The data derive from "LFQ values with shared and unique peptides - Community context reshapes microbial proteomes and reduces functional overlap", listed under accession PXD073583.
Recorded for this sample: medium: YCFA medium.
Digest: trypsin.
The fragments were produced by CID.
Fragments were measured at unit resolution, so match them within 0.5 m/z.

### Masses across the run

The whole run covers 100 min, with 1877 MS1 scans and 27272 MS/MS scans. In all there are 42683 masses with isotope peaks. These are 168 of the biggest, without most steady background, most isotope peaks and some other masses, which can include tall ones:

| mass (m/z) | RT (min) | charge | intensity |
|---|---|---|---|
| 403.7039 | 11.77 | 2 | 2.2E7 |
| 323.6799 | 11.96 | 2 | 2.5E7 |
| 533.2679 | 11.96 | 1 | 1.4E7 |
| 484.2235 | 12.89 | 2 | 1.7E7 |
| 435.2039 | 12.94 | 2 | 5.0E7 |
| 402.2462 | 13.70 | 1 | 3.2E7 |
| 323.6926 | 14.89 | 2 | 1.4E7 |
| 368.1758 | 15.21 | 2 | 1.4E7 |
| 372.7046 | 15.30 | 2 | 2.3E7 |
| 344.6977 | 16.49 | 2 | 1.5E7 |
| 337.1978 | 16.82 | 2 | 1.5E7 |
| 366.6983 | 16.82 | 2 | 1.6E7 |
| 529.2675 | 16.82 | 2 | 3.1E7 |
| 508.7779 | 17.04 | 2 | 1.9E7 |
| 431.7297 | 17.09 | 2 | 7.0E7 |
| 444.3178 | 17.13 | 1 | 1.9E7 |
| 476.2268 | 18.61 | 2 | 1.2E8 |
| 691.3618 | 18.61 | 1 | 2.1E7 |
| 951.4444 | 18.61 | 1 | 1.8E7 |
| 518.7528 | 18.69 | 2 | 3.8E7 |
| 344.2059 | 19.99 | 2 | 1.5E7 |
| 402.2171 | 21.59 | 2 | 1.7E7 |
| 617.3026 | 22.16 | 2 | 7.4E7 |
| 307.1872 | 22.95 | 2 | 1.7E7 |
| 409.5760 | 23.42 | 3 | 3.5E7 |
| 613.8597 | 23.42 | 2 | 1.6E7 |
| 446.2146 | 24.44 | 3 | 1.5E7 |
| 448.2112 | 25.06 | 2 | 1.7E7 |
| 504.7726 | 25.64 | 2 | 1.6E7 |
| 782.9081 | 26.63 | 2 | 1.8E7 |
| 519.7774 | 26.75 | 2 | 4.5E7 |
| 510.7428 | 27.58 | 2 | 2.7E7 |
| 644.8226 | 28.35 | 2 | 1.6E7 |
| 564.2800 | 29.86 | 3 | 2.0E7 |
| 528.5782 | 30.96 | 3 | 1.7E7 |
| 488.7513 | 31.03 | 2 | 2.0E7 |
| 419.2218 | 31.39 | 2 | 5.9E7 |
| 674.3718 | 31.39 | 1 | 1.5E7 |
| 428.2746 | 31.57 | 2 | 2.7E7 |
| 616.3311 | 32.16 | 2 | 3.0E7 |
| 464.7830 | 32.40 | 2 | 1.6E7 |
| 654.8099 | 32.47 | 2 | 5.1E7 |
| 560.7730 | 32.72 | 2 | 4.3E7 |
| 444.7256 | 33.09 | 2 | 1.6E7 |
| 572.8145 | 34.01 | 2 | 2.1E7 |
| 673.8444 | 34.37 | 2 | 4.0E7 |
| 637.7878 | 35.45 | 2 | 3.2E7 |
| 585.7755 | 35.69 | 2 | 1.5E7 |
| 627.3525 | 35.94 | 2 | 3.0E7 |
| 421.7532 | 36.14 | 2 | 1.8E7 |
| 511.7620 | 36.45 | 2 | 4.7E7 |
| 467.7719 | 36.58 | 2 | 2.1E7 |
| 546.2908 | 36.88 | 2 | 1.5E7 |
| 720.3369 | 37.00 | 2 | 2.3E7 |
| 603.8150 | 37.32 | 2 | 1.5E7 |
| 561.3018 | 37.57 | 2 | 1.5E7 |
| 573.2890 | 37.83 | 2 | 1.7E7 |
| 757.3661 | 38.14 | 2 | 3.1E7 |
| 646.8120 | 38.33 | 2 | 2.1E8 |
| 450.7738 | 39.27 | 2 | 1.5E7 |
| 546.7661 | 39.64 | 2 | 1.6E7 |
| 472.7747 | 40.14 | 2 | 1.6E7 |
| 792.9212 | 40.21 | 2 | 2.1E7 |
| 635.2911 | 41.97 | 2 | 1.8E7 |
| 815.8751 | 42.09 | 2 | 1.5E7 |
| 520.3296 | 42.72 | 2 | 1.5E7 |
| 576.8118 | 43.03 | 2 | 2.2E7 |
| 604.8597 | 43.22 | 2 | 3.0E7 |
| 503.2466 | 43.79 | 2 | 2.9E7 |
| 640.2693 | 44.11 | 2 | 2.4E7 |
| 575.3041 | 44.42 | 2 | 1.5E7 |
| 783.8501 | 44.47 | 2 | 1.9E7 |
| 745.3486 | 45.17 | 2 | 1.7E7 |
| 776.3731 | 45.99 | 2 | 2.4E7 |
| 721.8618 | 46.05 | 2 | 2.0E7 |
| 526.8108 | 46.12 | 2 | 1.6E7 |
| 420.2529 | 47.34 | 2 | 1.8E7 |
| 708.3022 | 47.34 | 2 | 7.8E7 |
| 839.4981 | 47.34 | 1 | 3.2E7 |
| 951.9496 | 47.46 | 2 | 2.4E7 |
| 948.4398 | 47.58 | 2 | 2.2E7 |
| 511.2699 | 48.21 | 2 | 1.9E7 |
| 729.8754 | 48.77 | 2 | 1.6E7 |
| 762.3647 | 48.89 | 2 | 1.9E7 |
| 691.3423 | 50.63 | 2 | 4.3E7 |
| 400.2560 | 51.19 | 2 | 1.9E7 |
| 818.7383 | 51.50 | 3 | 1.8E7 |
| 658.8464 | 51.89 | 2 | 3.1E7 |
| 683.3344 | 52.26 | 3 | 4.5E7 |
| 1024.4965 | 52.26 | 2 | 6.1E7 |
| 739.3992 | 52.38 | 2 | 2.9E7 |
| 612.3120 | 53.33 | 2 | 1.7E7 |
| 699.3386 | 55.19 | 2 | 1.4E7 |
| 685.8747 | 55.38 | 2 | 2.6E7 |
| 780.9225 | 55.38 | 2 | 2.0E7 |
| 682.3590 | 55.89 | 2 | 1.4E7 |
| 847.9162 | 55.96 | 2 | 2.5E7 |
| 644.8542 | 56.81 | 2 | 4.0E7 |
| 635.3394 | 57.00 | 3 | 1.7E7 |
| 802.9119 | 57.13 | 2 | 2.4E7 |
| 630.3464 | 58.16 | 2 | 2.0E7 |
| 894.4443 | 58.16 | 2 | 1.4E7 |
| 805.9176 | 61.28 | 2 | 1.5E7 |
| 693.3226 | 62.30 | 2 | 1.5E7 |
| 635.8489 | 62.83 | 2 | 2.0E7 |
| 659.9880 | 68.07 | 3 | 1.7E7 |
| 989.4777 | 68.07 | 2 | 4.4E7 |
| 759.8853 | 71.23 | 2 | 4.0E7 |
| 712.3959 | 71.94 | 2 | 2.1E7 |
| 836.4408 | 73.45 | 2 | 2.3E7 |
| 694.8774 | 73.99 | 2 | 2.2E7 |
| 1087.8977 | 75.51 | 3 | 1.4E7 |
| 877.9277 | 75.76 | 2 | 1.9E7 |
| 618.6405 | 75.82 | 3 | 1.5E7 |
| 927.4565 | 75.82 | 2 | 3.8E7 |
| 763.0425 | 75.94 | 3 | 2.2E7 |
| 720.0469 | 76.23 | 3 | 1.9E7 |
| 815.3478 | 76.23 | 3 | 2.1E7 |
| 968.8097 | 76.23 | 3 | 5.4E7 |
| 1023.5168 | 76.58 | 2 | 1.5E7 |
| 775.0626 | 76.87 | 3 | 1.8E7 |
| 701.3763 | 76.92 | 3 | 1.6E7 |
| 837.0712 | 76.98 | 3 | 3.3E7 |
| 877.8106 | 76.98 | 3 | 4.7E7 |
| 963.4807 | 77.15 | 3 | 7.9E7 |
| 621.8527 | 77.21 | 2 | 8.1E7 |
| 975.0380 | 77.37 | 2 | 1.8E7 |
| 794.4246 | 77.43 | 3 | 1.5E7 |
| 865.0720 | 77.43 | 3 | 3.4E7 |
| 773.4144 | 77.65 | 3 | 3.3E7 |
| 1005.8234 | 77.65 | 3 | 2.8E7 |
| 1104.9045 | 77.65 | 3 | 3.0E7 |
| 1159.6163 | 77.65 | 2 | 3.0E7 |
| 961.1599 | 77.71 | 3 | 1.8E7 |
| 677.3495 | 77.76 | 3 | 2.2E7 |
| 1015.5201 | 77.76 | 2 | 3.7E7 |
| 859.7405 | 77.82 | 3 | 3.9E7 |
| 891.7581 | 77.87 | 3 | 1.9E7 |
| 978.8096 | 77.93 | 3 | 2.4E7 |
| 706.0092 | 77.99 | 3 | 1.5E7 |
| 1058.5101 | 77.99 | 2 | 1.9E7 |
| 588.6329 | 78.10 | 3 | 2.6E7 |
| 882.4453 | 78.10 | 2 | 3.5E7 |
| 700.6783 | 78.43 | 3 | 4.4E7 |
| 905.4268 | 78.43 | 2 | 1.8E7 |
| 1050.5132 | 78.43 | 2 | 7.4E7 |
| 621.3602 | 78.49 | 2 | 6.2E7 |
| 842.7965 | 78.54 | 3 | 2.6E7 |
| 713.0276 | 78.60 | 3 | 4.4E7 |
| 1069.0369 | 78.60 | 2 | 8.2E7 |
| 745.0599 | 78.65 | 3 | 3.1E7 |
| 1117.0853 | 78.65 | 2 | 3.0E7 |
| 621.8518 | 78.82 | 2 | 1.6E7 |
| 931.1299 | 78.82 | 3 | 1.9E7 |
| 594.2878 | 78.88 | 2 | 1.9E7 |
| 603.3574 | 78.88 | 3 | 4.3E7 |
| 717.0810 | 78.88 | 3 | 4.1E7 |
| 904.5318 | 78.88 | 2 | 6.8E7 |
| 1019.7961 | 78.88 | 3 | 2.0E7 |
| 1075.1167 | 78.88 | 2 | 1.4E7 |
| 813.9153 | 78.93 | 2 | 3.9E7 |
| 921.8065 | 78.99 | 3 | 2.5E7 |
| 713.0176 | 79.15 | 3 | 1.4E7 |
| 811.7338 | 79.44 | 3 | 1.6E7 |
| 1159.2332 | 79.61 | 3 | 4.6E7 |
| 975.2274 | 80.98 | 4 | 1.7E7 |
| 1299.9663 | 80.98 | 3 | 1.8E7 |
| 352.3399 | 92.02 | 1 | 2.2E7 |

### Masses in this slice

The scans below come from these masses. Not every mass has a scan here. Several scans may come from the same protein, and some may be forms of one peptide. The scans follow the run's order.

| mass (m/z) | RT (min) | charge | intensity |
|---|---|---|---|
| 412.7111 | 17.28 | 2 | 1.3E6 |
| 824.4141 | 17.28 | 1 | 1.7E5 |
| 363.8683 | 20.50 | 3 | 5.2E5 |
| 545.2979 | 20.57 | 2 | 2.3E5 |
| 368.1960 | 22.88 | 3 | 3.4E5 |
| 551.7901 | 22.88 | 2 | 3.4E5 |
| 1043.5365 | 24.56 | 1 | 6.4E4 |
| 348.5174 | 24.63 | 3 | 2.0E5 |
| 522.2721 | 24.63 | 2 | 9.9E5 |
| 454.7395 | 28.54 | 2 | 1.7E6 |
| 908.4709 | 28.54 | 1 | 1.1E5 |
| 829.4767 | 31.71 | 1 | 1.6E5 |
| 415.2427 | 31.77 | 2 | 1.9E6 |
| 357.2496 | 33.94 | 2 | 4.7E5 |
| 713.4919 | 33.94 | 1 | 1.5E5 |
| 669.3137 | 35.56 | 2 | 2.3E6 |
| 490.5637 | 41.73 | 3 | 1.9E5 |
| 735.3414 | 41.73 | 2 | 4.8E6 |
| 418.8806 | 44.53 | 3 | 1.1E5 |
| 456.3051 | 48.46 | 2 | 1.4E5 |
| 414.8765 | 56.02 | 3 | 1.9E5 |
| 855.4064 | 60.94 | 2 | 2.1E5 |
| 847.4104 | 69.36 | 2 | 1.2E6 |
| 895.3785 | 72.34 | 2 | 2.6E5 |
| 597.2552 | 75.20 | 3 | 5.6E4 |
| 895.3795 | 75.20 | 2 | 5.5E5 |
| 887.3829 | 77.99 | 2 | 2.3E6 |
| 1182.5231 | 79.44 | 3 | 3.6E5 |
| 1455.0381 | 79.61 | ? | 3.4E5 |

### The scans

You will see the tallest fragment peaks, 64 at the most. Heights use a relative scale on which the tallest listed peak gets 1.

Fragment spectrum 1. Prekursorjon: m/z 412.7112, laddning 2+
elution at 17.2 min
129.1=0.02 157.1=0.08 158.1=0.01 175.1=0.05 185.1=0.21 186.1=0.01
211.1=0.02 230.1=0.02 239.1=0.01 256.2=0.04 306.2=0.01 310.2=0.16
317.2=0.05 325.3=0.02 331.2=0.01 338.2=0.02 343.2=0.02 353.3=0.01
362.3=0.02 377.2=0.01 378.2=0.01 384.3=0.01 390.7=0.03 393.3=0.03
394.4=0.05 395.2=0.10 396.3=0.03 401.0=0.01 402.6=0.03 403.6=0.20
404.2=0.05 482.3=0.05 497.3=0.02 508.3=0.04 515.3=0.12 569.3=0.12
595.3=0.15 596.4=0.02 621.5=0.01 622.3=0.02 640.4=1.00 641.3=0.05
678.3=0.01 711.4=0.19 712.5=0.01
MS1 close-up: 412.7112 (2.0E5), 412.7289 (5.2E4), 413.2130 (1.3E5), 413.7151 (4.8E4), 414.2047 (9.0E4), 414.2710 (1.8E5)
Possible sequences:
  IAASGDYK (0.95)
From: Anthranilate synthase component 1 (trpE, A0A1M5W621, Butyrivibrio fibrisolvens)
Peak annotations: {"129.1": "y1-H2O", "157.1": "a2", "185.1": "b2", "256.2": "b3", "310.2": "y2", "343.2": "b4", "403.6": "precursor-H2O^2+", "482.3": "y4", "497.3": "b6-H2O", "515.3": "b6", "569.3": "y5", "640.4": "y6", "641.3": "y6 iso1", "678.3": "b7", "711.4": "y7", "712.5": "y7 iso1"}

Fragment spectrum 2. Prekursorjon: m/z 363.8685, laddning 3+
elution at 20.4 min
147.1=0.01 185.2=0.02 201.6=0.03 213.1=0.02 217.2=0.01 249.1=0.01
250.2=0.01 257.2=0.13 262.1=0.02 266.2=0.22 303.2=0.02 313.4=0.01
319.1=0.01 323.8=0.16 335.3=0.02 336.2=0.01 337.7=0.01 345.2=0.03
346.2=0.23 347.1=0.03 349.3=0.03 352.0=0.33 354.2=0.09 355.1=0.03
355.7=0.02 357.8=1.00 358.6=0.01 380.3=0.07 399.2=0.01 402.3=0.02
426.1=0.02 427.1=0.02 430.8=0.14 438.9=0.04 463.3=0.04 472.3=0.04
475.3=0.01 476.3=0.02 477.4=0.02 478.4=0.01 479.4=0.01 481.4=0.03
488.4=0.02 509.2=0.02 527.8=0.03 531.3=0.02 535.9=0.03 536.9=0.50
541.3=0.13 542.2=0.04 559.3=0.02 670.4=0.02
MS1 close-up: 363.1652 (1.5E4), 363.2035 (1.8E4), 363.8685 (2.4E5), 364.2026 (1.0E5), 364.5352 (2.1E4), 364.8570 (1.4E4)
Possible sequences:
  QTTLDEVRK (0.99)
From: Anthranilate synthase component 1 (trpE, A0A1M5W621, Butyrivibrio fibrisolvens)
Peak annotations: {"213.1": "b2-NH3", "257.2": "y4-H2O^2+", "266.2": "y4^2+", "323.8": "y5^2+", "357.8": "precursor-H2O^3+", "380.3": "y6^2+", "402.3": "y3", "430.8": "y7^2+", "481.4": "y8^2+", "541.3": "b5-H2O", "542.2": "b5-H2O iso1"}

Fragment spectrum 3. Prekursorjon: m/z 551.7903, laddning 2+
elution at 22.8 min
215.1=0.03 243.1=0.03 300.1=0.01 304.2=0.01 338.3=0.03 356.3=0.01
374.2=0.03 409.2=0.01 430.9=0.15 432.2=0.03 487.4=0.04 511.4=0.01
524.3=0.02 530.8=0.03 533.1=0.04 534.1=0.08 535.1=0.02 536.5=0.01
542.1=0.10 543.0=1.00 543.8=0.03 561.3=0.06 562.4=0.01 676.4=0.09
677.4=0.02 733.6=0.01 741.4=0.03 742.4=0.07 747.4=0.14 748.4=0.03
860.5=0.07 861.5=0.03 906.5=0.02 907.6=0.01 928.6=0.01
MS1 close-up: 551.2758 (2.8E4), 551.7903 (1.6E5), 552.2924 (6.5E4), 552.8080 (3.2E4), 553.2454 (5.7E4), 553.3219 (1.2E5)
Possible sequences:
  ELLADEKER (0.99)
From: Anthranilate synthase component 1 (trpE, A0A1M5W621, Butyrivibrio fibrisolvens)
Peak annotations: {"215.1": "a2", "243.1": "b2", "304.2": "y2", "338.3": "b3-H2O", "374.2": "y6^2+", "430.9": "y7^2+", "432.2": "y3", "487.4": "y8^2+", "543.0": "precursor-H2O^2+", "561.3": "y4", "562.4": "y4 iso1", "676.4": "y5", "677.4": "y5 iso1", "747.4": "y6", "748.4": "y6 iso1", "860.5": "y7", "861.5": "y7 iso1"}

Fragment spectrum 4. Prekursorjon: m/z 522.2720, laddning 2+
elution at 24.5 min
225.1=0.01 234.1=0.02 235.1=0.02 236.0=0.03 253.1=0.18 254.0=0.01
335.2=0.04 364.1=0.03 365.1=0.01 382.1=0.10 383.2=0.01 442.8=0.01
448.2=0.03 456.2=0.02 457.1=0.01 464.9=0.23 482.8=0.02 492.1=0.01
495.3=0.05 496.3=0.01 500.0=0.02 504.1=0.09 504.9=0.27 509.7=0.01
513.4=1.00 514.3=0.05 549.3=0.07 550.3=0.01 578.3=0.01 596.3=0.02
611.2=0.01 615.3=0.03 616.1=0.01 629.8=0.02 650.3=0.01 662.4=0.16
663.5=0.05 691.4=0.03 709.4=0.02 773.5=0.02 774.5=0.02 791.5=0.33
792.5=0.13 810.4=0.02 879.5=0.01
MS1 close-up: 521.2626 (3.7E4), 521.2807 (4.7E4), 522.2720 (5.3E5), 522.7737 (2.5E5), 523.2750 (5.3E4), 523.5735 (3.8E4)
Possible sequences:
  DHELTITSK (0.99)
From: Anthranilate synthase component 1 (trpE, A0A1M5W621, Butyrivibrio fibrisolvens)
Peak annotations: {"234.1": "y2", "253.1": "b2", "335.2": "y3", "364.1": "b3-H2O", "365.1": "b3-H2O iso1", "382.1": "b3", "383.2": "b3 iso1", "448.2": "y4", "464.9": "y8^2+", "495.3": "b4", "496.3": "b4 iso1", "513.4": "precursor-H2O^2+", "549.3": "y5", "550.3": "y5 iso1", "662.4": "y6", "663.5": "y6 iso1", "691.4": "b6-H2O", "773.5": "y7-H2O", "791.5": "y7", "792.5": "y7 iso1"}

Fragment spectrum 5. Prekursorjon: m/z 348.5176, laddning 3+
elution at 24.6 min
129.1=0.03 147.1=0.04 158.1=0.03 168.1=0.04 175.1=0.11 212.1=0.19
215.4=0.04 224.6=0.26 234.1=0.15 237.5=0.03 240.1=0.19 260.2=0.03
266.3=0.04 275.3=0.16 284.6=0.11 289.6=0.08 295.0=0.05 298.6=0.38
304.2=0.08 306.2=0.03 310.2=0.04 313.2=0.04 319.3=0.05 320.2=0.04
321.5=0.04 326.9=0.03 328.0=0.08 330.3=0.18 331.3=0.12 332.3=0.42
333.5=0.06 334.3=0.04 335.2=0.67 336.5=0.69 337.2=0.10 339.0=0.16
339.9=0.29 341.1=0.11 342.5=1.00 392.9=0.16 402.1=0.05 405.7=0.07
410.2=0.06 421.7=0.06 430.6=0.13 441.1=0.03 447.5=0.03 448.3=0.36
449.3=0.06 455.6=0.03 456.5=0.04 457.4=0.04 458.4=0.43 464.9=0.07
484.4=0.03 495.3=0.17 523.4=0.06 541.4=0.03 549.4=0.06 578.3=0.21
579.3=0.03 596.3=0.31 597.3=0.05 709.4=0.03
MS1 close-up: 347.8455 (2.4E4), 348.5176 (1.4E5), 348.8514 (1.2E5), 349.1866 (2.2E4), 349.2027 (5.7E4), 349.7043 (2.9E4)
Same neutral mass as scan 4, at another charge and at about the same time. Shared peaks include scan 4's b4, y2, y3, y4, y5 and y8^2+.
Possible sequences:
  DHELTITSK (0.99)
From: Anthranilate synthase component 1 (trpE, A0A1M5W621, Butyrivibrio fibrisolvens)
Peak annotations: {"129.1": "y1-H2O", "147.1": "y1", "224.6": "y4^2+", "234.1": "y2", "275.3": "y5^2+", "298.6": "b5^2+", "335.2": "y3", "342.5": "precursor-H2O^3+", "405.7": "b7^2+", "448.3": "y4", "464.9": "y8^2+", "495.3": "b4", "549.4": "y5", "578.3": "b5-H2O", "579.3": "b5-H2O iso1", "596.3": "b5", "597.3": "b5 iso1", "709.4": "b6"}

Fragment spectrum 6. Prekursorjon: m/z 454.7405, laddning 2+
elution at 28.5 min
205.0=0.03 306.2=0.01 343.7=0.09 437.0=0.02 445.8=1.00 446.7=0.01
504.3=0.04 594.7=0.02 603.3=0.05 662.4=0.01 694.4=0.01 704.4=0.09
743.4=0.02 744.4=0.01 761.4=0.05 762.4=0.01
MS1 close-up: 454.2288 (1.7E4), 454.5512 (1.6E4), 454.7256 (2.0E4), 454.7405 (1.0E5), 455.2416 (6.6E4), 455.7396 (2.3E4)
Possible sequences:
  FGTVEVEK (0.98)
From: Anthranilate synthase component 1 (trpE, A0A1M5W621, Butyrivibrio fibrisolvens)
Peak annotations: {"205.0": "b2", "306.2": "b3", "343.7": "y6-H2O^2+", "445.8": "precursor-H2O^2+", "504.3": "y4", "603.3": "y5", "704.4": "y6", "743.4": "y7-H2O", "761.4": "y7"}

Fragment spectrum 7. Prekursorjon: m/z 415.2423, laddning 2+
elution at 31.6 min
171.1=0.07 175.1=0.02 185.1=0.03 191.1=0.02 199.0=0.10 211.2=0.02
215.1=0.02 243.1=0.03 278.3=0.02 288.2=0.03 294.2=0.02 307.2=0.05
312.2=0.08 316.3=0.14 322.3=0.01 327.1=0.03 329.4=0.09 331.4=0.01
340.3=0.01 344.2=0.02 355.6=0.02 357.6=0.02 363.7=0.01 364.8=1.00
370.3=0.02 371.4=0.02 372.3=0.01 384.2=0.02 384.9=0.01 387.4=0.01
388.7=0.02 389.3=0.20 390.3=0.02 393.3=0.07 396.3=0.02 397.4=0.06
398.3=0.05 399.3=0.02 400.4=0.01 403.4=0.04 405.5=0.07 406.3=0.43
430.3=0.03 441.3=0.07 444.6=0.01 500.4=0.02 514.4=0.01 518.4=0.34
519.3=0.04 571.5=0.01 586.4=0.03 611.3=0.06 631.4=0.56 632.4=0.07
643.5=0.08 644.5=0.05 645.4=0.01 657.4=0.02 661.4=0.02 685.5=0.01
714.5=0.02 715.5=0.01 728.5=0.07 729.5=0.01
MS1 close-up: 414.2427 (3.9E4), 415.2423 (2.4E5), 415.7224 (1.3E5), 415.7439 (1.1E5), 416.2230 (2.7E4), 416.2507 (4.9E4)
Possible sequences:
  TPLETLR (0.99)
From: Anthranilate synthase component 1 (trpE, A0A1M5W621, Butyrivibrio fibrisolvens)
Peak annotations: {"171.1": "a2", "199.0": "b2", "288.2": "y2", "294.2": "b3-H2O", "312.2": "b3", "316.3": "y5^2+", "364.8": "y6^2+", "389.3": "y3", "390.3": "y3 iso1", "406.3": "precursor-H2O^2+", "441.3": "b4", "500.4": "y4-H2O", "518.4": "y4", "519.3": "y4 iso1", "631.4": "y5", "632.4": "y5 iso1", "728.5": "y6", "729.5": "y6 iso1"}

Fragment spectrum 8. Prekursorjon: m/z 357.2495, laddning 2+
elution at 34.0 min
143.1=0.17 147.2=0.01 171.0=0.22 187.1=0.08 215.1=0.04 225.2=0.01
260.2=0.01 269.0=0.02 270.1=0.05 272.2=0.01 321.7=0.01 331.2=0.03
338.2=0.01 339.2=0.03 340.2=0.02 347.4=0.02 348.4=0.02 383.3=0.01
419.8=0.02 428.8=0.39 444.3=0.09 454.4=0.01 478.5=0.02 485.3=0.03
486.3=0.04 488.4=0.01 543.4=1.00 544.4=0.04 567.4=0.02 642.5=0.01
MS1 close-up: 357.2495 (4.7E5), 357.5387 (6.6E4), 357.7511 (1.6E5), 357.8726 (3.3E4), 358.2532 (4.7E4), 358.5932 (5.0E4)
Possible sequences:
  AVVLAIK (0.95)
From: Anthranilate synthase component 1 (trpE, A0A1M5W621, Butyrivibrio fibrisolvens)
Peak annotations: {"143.1": "a2", "147.2": "y1", "171.0": "b2", "260.2": "y2", "270.1": "b3", "331.2": "y3", "348.4": "precursor-H2O^2+", "383.3": "b4", "444.3": "y4", "543.4": "y5", "544.4": "y5 iso1", "567.4": "b6"}

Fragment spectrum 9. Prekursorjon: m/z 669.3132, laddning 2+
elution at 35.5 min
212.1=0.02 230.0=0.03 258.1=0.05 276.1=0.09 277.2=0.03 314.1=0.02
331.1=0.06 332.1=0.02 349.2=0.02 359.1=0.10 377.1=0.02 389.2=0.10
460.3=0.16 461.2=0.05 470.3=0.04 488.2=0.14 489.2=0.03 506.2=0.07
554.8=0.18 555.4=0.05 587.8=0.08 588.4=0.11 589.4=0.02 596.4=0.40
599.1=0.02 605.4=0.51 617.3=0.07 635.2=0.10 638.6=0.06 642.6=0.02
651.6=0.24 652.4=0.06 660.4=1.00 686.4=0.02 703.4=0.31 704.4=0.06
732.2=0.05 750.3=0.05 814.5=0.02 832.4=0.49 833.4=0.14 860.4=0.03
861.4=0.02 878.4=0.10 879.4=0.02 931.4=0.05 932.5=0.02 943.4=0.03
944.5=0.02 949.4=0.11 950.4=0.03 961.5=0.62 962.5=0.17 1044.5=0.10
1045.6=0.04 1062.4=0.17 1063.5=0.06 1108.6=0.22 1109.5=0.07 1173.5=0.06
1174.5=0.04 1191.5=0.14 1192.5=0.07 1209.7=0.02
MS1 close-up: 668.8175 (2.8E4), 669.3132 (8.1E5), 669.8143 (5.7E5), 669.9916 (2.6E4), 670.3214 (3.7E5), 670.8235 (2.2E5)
Possible sequences:
  GATFEEDQALEK (0.99)
From: Anthranilate synthase component 1 (trpE, A0A1M5W621, Butyrivibrio fibrisolvens)
Peak annotations: {"212.1": "b3-H2O", "230.0": "b3", "258.1": "y2-H2O", "276.1": "y2", "349.2": "a4", "359.1": "b4-H2O", "377.1": "b4", "389.2": "y3", "460.3": "y4", "461.2": "y4 iso1", "488.2": "b5-H2O", "506.2": "b5", "554.8": "y9^2+", "588.4": "y5", "589.4": "y5 iso1", "596.4": "y10-H2O^2+", "605.4": "y10^2+", "617.3": "b6-H2O", "635.2": "b6", "660.4": "precursor-H2O^2+", "686.4": "y6-NH3", "703.4": "y6", "704.4": "y6 iso1", "732.2": "b7-H2O", "750.3": "b7", "814.5": "y7-H2O", "832.4": "y7", "833.4": "y7 iso1", "860.4": "b8-H2O", "878.4": "b8", "879.4": "b8 iso1", "931.4": "b9-H2O", "932.5": "b9-H2O iso1", "943.4": "y8-H2O", "949.4": "b9", "950.4": "b9 iso1", "961.5": "y8", "962.5": "y8 iso1", "1044.5": "b10-H2O", "1045.6": "b10-H2O iso1", "1062.4": "b10", "1063.5": "b10 iso1", "1108.6": "y9", "1109.5": "y9 iso1", "1173.5": "b11-H2O", "1191.5": "b11", "1209.7": "y10"}

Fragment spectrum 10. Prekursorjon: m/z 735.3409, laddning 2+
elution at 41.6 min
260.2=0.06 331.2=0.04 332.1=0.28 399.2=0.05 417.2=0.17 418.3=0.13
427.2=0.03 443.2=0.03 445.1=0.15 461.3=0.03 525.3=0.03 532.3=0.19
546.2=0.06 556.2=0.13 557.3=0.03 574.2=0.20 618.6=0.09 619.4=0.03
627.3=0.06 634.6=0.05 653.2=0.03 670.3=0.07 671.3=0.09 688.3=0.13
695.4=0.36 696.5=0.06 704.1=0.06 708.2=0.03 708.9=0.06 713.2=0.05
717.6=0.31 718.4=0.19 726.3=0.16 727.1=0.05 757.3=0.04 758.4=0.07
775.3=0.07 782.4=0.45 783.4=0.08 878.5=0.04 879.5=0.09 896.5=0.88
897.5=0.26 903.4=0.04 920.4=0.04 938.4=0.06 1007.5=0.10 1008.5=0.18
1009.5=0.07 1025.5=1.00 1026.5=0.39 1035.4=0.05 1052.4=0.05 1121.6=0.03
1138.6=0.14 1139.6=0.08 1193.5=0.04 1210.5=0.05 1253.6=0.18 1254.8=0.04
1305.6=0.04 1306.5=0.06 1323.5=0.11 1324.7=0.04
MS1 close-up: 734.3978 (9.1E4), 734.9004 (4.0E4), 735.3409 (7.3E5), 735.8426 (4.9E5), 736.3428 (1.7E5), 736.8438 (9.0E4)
Possible sequences:
  TDDIENSYNSALK (0.99)
From: Anthranilate synthase component 1 (trpE, A0A1M5W621, Butyrivibrio fibrisolvens)
Peak annotations: {"260.2": "y2", "331.2": "y3", "332.1": "b3", "417.2": "a4", "418.3": "y4", "427.2": "b4-H2O", "445.1": "b4", "532.3": "y5", "546.2": "a5", "556.2": "b5-H2O", "557.3": "b5-H2O iso1", "574.2": "b5", "627.3": "y11^2+", "670.3": "b6-H2O", "671.3": "b6-NH3", "688.3": "b6", "695.4": "y6", "696.5": "y6 iso1", "726.3": "precursor-H2O^2+", "757.3": "b7-H2O", "758.4": "b7-NH3", "775.3": "b7", "782.4": "y7", "783.4": "y7 iso1", "878.5": "y8-H2O", "896.5": "y8", "897.5": "y8 iso1", "920.4": "b8-H2O", "938.4": "b8", "1007.5": "y9-H2O", "1008.5": "y9-NH3", "1009.5": "y9-NH3 iso1", "1025.5": "y9", "1026.5": "y9 iso1", "1035.4": "b9-NH3", "1052.4": "b9", "1138.6": "y10", "1139.6": "y10 iso1", "1193.5": "b11-NH3", "1210.5": "b11", "1253.6": "y11", "1254.8": "y11 iso1", "1305.6": "b12-H2O", "1306.5": "b12-NH3", "1323.5": "b12"}

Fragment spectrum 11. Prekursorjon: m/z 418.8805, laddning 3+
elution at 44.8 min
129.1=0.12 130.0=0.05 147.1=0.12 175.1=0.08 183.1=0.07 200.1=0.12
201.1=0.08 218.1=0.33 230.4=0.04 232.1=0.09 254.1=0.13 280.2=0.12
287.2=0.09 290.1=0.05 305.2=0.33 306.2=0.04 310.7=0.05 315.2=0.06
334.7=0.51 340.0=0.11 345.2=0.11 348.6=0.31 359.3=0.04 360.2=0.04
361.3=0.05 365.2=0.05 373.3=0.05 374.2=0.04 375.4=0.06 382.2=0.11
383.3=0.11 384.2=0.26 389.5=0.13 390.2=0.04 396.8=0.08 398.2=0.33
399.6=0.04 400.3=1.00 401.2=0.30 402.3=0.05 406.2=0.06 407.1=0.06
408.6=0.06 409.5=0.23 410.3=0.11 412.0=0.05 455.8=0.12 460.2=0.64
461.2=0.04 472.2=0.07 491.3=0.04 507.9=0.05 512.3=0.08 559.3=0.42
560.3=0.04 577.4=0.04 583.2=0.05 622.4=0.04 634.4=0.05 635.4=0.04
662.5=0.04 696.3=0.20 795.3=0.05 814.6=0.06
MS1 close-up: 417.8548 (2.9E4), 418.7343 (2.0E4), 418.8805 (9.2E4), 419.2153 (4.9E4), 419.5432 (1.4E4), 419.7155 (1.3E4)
Possible sequences:
  AEHNMLVDLGR (0.99)
From: Anthranilate synthase component 1 (trpE, A0A1M5W621, Butyrivibrio fibrisolvens)
Peak annotations: {"175.1": "y1", "183.1": "b2-H2O", "232.1": "y2", "280.2": "y5^2+", "345.2": "y3", "348.6": "b6^2+", "398.2": "b7^2+", "455.8": "b8^2+", "460.2": "y4", "461.2": "y4 iso1", "512.3": "b9^2+", "559.3": "y5", "560.3": "y5 iso1", "583.2": "b5", "696.3": "b6", "795.3": "b7"}

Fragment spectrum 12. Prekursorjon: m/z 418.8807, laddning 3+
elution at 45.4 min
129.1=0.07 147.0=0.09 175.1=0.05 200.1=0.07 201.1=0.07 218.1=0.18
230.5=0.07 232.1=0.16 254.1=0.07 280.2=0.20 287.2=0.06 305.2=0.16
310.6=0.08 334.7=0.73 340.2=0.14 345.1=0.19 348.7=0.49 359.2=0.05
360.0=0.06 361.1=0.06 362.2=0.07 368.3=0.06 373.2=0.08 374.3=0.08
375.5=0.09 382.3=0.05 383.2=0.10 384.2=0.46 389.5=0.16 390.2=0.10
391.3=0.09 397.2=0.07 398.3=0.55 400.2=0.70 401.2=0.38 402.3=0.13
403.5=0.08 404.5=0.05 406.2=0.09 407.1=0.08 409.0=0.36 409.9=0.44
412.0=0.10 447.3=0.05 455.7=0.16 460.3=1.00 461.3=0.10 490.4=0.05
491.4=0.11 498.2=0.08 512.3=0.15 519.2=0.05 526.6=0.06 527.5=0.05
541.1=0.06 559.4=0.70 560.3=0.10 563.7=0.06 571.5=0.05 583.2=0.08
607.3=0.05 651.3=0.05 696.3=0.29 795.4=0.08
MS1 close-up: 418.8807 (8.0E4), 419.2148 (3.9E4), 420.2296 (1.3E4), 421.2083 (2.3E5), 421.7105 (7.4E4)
The same precursor as scan 11. Recurring here: that scan's b8^2+, b9^2+, y1, y2, y3, y4, y5 and y5^2+.
Possible sequences:
  AEHNMLVDLGR (0.99)
From: Anthranilate synthase component 1 (trpE, A0A1M5W621, Butyrivibrio fibrisolvens)
Peak annotations: {"175.1": "y1", "232.1": "y2", "280.2": "y5^2+", "345.1": "y3", "348.7": "b6^2+", "398.3": "b7^2+", "455.7": "b8^2+", "460.3": "y4", "461.3": "y4 iso1", "512.3": "b9^2+", "559.4": "y5", "560.3": "y5 iso1", "583.2": "b5", "696.3": "b6", "795.4": "b7"}

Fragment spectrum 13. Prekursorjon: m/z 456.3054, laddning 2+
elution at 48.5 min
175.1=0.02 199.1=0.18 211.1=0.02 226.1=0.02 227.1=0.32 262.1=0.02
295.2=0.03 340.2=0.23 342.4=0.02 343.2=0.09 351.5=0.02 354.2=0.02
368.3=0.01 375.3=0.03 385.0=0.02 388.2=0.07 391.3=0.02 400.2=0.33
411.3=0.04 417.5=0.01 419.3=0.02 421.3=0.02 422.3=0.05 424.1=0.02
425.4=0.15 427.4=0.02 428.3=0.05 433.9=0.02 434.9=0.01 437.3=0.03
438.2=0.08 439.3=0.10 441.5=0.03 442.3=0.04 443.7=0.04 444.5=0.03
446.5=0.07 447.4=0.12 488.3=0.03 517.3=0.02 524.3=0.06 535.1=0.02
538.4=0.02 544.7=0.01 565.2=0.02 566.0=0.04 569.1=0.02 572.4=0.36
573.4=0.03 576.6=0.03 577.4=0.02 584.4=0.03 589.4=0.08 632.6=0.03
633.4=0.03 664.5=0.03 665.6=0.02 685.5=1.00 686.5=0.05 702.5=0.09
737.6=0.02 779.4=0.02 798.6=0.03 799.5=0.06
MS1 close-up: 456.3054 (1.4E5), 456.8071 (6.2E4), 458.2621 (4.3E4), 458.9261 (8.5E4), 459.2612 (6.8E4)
Possible sequences:
  ILLIANVR (0.98)
From: Anthranilate synthase component 1 (trpE, A0A1M5W621, Butyrivibrio fibrisolvens)
Peak annotations: {"175.1": "y1", "199.1": "a2", "227.1": "b2", "340.2": "b3", "343.2": "y6^2+", "388.2": "y3", "400.2": "y7^2+", "425.4": "a4", "442.3": "y4-NH3", "447.4": "precursor-H2O^2+", "524.3": "b5", "572.4": "y5", "573.4": "y5 iso1", "685.5": "y6", "686.5": "y6 iso1", "798.6": "y7"}

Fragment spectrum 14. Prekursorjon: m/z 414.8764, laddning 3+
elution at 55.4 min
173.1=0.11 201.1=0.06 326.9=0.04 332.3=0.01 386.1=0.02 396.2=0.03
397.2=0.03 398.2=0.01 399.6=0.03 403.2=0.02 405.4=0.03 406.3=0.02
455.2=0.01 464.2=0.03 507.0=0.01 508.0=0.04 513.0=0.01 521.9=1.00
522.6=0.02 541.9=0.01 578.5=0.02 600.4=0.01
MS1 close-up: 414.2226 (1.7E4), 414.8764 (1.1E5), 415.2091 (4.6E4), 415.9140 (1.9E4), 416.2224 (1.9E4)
Possible sequences:
  SLDEMEHLIR (0.90)
From: Anthranilate synthase component 1 (trpE, A0A1M5W621, Butyrivibrio fibrisolvens)
Peak annotations: {"173.1": "a2", "201.1": "b2", "386.1": "y9^3+", "399.6": "y6^2+", "464.2": "y7^2+", "521.9": "y8^2+", "578.5": "y9^2+"}

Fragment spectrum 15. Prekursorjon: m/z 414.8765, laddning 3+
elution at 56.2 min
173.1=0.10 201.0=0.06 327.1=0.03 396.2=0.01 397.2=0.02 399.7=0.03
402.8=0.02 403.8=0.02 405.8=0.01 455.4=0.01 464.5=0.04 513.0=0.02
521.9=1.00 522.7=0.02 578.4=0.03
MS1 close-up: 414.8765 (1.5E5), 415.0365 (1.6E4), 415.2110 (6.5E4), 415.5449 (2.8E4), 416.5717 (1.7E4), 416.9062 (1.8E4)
The same precursor as scan 14. The peaks in common include that scan's b2, y6^2+, y7^2+, y8^2+ and y9^2+.
Possible sequences:
  SLDEMEHLIR (0.90)
From: Anthranilate synthase component 1 (trpE, A0A1M5W621, Butyrivibrio fibrisolvens)
Peak annotations: {"173.1": "a2", "201.0": "b2", "399.7": "y6^2+", "464.5": "y7^2+", "521.9": "y8^2+", "578.4": "y9^2+"}

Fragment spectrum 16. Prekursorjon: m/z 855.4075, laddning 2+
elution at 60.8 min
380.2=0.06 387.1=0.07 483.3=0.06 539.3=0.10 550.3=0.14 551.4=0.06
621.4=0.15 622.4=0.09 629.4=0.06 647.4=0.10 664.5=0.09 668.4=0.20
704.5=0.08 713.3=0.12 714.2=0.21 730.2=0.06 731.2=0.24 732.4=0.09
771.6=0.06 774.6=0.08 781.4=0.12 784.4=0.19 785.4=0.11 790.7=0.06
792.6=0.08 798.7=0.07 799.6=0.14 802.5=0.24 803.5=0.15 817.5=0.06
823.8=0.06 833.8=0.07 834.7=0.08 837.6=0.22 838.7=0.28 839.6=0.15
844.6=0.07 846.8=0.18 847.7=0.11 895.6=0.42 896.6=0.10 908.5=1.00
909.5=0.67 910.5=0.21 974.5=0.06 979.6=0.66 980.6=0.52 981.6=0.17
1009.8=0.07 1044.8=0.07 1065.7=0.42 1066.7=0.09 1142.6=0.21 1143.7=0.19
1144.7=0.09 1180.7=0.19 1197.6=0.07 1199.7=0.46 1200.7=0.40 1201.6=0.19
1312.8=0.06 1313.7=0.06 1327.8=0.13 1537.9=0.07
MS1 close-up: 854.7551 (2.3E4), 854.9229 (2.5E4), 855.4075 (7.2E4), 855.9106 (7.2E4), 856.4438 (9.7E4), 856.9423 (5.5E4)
Possible sequences:
  YSFLGYAPDM[Oxidation]TITSK (0.90)
From: Anthranilate synthase component 1 (trpE, A0A1M5W621, Butyrivibrio fibrisolvens)
Peak annotations: {"380.2": "b3-H2O", "483.3": "a4", "550.3": "b5-H2O", "713.3": "b6-H2O", "784.4": "b7-H2O", "785.4": "b7-H2O iso1", "802.5": "b7", "803.5": "b7 iso1", "846.8": "precursor-H2O^2+", "908.5": "y8", "909.5": "y8 iso1", "979.6": "y9", "980.6": "y9 iso1", "1142.6": "y10", "1143.7": "y10 iso1", "1199.7": "y11", "1200.7": "y11 iso1", "1312.8": "y12", "1313.7": "y12 iso1"}

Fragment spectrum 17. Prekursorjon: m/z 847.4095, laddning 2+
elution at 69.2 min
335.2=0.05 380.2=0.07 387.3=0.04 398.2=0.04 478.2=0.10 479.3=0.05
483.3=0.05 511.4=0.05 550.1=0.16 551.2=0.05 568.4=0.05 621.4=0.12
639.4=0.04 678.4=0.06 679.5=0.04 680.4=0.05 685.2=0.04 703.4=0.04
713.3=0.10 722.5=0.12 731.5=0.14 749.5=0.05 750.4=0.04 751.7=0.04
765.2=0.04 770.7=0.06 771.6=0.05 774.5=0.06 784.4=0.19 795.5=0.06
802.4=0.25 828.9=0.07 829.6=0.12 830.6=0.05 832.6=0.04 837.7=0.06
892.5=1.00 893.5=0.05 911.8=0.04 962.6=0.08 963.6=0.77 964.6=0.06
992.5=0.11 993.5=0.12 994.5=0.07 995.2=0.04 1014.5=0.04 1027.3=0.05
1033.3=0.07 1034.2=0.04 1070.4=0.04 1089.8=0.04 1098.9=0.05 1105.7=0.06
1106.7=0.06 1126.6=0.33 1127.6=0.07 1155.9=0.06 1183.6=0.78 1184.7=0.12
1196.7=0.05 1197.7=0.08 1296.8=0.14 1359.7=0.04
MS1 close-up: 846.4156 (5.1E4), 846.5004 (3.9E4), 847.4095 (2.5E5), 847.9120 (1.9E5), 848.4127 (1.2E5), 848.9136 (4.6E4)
Compared with scan 16, this peptide measures about 16.00 Da lighter. Recurring here: that scan's b7. Shifted by that mass: scan 16's y8 to 892.5, y9 to 963.6, y10 to 1126.6, y11 to 1183.6, y12 to 1296.8.
Possible sequences:
  YSFLGYAPDMTITSK (0.99)
From: Anthranilate synthase component 1 (trpE, A0A1M5W621, Butyrivibrio fibrisolvens)
Peak annotations: {"335.2": "y3", "380.2": "b3-H2O", "398.2": "b3", "483.3": "a4", "511.4": "b4", "568.4": "b5", "680.4": "y6", "703.4": "a6", "713.3": "b6-H2O", "722.5": "y13^2+", "731.5": "b6", "774.5": "a7", "784.4": "b7-H2O", "795.5": "y7", "802.4": "b7", "892.5": "y8", "893.5": "y8 iso1", "963.6": "y9", "964.6": "y9 iso1", "1014.5": "b9", "1126.6": "y10", "1183.6": "y11", "1184.7": "y11 iso1", "1296.8": "y12", "1359.7": "b12"}

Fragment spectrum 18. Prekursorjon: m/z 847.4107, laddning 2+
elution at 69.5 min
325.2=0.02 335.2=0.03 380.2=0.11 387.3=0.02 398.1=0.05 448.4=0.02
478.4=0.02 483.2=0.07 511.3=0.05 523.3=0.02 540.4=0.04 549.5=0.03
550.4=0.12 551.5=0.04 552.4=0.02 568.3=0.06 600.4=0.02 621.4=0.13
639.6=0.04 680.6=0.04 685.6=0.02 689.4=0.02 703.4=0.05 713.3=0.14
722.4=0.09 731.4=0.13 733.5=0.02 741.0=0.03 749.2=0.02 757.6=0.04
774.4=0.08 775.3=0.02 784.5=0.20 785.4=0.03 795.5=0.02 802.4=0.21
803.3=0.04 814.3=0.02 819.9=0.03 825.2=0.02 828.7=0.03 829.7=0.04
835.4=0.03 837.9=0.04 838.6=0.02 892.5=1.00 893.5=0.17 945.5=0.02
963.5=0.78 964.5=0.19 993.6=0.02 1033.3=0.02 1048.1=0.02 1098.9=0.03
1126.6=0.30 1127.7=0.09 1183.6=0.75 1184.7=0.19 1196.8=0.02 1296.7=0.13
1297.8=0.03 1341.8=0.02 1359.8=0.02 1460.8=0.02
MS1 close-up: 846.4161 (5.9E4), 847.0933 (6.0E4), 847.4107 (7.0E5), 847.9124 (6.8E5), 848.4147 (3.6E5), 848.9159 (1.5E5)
Same precursor as scan 17 and at about the same time. The peaks in common include scan 17's y3, y6, y8, y9, y10, y11, y12 and y13^2+.
Possible sequences:
  YSFLGYAPDMTITSK (0.99)
From: Anthranilate synthase component 1 (trpE, A0A1M5W621, Butyrivibrio fibrisolvens)
Peak annotations: {"335.2": "y3", "380.2": "b3-H2O", "398.1": "b3", "448.4": "y4", "483.2": "a4", "511.3": "b4", "540.4": "a5", "549.5": "y5", "550.4": "b5-H2O", "551.5": "b5-H2O iso1", "568.3": "b5", "680.6": "y6", "703.4": "a6", "713.3": "b6-H2O", "722.4": "y13^2+", "731.4": "b6", "774.4": "a7", "784.5": "b7-H2O", "802.4": "b7", "803.3": "b7 iso1", "892.5": "y8", "893.5": "y8 iso1", "963.5": "y9", "964.5": "y9 iso1", "1126.6": "y10", "1127.7": "y10 iso1", "1183.6": "y11", "1184.7": "y11 iso1", "1296.7": "y12", "1297.8": "y12 iso1", "1359.8": "b12", "1460.8": "b13"}

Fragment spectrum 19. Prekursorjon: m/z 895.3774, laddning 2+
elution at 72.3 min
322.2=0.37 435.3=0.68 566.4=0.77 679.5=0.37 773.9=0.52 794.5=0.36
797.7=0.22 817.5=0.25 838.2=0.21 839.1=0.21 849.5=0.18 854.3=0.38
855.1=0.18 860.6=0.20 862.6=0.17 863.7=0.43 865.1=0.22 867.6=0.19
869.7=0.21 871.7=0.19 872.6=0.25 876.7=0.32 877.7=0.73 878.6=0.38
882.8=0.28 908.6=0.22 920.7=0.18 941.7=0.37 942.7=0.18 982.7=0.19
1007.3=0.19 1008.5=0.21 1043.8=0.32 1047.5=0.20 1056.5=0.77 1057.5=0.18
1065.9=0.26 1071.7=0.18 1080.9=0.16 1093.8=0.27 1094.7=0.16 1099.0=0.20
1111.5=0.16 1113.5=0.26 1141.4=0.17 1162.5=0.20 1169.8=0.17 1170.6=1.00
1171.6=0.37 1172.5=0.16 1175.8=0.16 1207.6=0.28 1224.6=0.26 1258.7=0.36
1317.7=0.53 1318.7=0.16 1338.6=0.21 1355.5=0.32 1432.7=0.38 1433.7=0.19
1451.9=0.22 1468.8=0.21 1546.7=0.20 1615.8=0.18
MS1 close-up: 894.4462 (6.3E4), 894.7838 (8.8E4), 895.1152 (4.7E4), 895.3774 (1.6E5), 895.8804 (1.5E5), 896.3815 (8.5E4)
Possible sequences:
  NENDFNDM[Oxidation]DLMLFR (0.99)
From: Anthranilate synthase component 1 (trpE, A0A1M5W621, Butyrivibrio fibrisolvens)
Peak annotations: {"322.2": "y2", "435.3": "y3", "566.4": "y4", "679.5": "y5", "773.9": "y12^2+", "794.5": "y6", "849.5": "b7", "941.7": "y7", "942.7": "y7 iso1", "1056.5": "y8", "1057.5": "y8 iso1", "1111.5": "b9", "1170.6": "y9", "1171.6": "y9 iso1", "1207.6": "b10-NH3", "1224.6": "b10", "1317.7": "y10", "1318.7": "y10 iso1", "1338.6": "b11-NH3", "1355.5": "b11", "1432.7": "y11", "1433.7": "y11 iso1", "1468.8": "b12", "1546.7": "y12", "1615.8": "b13"}

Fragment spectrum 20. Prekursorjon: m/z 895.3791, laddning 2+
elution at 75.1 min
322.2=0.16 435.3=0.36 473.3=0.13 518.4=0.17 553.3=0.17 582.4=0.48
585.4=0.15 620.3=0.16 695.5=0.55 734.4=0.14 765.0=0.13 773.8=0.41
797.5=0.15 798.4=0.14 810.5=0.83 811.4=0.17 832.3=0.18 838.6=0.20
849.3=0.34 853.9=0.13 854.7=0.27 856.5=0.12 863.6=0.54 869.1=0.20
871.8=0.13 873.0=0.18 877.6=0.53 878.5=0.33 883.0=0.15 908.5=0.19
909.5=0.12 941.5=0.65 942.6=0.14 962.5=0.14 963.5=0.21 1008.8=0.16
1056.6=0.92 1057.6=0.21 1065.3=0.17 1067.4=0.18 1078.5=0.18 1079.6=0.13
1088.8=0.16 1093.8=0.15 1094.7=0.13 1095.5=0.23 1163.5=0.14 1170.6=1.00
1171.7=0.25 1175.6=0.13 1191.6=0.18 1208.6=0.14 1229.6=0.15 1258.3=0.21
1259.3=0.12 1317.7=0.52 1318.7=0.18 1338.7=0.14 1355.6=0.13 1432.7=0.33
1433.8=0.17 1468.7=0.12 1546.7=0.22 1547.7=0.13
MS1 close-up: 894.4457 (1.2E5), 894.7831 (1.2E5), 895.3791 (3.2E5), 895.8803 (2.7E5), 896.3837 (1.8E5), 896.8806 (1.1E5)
The same precursor as scan 19, but 3 min later. A modification may sit on another residue here, which would move the fragments between the two sites. Shared peaks include scan 19's y3, y7, y8, y9, y10, y11, y12 and y12^2+.
Possible sequences:
  NENDFNDMDLM[Oxidation]LFR (0.99)
From: Anthranilate synthase component 1 (trpE, A0A1M5W621, Butyrivibrio fibrisolvens)
Peak annotations: {"322.2": "y2", "435.3": "y3", "473.3": "b4", "582.4": "y4", "620.3": "b5", "695.5": "y5", "734.4": "b6", "773.8": "y12^2+", "810.5": "y6", "811.4": "y6 iso1", "832.3": "b7-NH3", "838.6": "y13^2+", "849.3": "b7", "941.5": "y7", "942.6": "y7 iso1", "963.5": "b8-NH3", "1056.6": "y8", "1057.6": "y8 iso1", "1078.5": "b9-NH3", "1079.6": "b9-NH3 iso1", "1095.5": "b9", "1170.6": "y9", "1171.7": "y9 iso1", "1191.6": "b10-NH3", "1208.6": "b10", "1317.7": "y10", "1318.7": "y10 iso1", "1355.6": "b11", "1432.7": "y11", "1433.8": "y11 iso1", "1468.7": "b12", "1546.7": "y12", "1547.7": "y12 iso1"}

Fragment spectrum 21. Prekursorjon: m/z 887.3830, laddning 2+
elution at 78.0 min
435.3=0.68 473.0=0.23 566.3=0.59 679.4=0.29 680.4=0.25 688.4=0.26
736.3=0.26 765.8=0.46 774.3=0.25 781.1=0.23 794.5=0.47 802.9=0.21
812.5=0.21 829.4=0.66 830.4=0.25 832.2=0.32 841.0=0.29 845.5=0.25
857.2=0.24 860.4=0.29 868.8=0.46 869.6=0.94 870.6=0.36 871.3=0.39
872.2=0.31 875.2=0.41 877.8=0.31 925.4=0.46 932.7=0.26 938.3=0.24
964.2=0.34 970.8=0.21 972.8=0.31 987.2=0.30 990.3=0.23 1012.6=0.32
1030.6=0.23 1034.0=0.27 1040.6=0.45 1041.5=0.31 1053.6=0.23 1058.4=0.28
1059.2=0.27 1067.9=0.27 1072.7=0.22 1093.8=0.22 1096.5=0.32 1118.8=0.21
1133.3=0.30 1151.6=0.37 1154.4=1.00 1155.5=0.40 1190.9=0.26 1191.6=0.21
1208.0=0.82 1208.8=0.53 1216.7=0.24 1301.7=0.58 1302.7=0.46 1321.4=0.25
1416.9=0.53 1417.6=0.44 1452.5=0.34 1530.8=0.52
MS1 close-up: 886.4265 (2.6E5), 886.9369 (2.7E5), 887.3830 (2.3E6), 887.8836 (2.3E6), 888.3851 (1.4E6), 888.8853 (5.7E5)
Relative to scan 19, this peptide measures about 15.99 Da lighter. Shared peaks include scan 19's y3, y4, y5 and y6. Moved by the same mass: scan 19's b12 to 1452.5, y7 to 925.4, y8 to 1040.6, y9 to 1154.4, y10 to 1301.7.
Possible sequences:
  NENDFNDMDLMLFR (0.99)
From: Anthranilate synthase component 1 (trpE, A0A1M5W621, Butyrivibrio fibrisolvens)
Peak annotations: {"435.3": "y3", "473.0": "b4", "566.3": "y4", "679.4": "y5", "765.8": "y12^2+", "794.5": "y6", "925.4": "y7", "1040.6": "y8", "1041.5": "y8 iso1", "1154.4": "y9", "1155.5": "y9 iso1", "1191.6": "b10-NH3", "1301.7": "y10", "1302.7": "y10 iso1", "1321.4": "b11-H2O", "1416.9": "y11", "1452.5": "b12", "1530.8": "y12"}

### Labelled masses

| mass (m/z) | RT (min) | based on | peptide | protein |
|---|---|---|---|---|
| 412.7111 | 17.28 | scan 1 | IAASGDYK | trpE |
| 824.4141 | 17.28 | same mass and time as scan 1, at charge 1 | IAASGDYK | trpE |
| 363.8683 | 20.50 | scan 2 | QTTLDEVRK | trpE |
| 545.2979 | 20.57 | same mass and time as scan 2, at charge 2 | QTTLDEVRK | trpE |
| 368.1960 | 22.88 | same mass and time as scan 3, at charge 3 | ELLADEKER | trpE |
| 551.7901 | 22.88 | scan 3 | ELLADEKER | trpE |
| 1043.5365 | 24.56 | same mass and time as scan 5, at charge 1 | DHELTITSK | trpE |
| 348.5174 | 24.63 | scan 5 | DHELTITSK | trpE |
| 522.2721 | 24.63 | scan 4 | DHELTITSK | trpE |
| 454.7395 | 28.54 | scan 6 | FGTVEVEK | trpE |
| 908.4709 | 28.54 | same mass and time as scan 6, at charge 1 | FGTVEVEK | trpE |
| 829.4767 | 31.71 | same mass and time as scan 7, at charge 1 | TPLETLR | trpE |
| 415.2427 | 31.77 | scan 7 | TPLETLR | trpE |
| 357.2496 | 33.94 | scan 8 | AVVLAIK | trpE |
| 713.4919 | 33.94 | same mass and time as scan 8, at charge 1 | AVVLAIK | trpE |
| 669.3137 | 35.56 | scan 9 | GATFEEDQALEK | trpE |
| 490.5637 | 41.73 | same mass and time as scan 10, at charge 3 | TDDIENSYNSALK | trpE |
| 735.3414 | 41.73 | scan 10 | TDDIENSYNSALK | trpE |
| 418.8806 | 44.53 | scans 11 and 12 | AEHNMLVDLGR | trpE |
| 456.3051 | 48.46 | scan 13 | ILLIANVR | trpE |
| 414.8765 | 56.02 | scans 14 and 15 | SLDEMEHLIR | trpE |
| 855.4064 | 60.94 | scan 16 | YSFLGYAPDM[Oxidation]TITSK | trpE |
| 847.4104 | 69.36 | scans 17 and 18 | YSFLGYAPDMTITSK | trpE |
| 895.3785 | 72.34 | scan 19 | NENDFNDM[Oxidation]DLMLFR | trpE |
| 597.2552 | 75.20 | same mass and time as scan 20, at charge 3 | NENDFNDMDLM[Oxidation]LFR | trpE |
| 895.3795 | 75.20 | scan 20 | NENDFNDMDLM[Oxidation]LFR | trpE |
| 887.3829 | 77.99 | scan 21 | NENDFNDMDLMLFR | trpE |
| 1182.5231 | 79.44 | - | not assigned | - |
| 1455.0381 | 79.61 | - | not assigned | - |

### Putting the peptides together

- Scans 1, 2, 3, 4, 5, 6, 7, 8, 9, 10, 11, 12, 13, 14, 15, 16, 17, 18, 19, 20 and 21: 14 peptides of Anthranilate synthase component 1 (trpE, A0A1M5W621, Butyrivibrio fibrisolvens). These scans cover residues 3-19, 33-39, 63-86, 145-158, 170-200, 311-342, 351-358 and 477-483 of its 488 residues.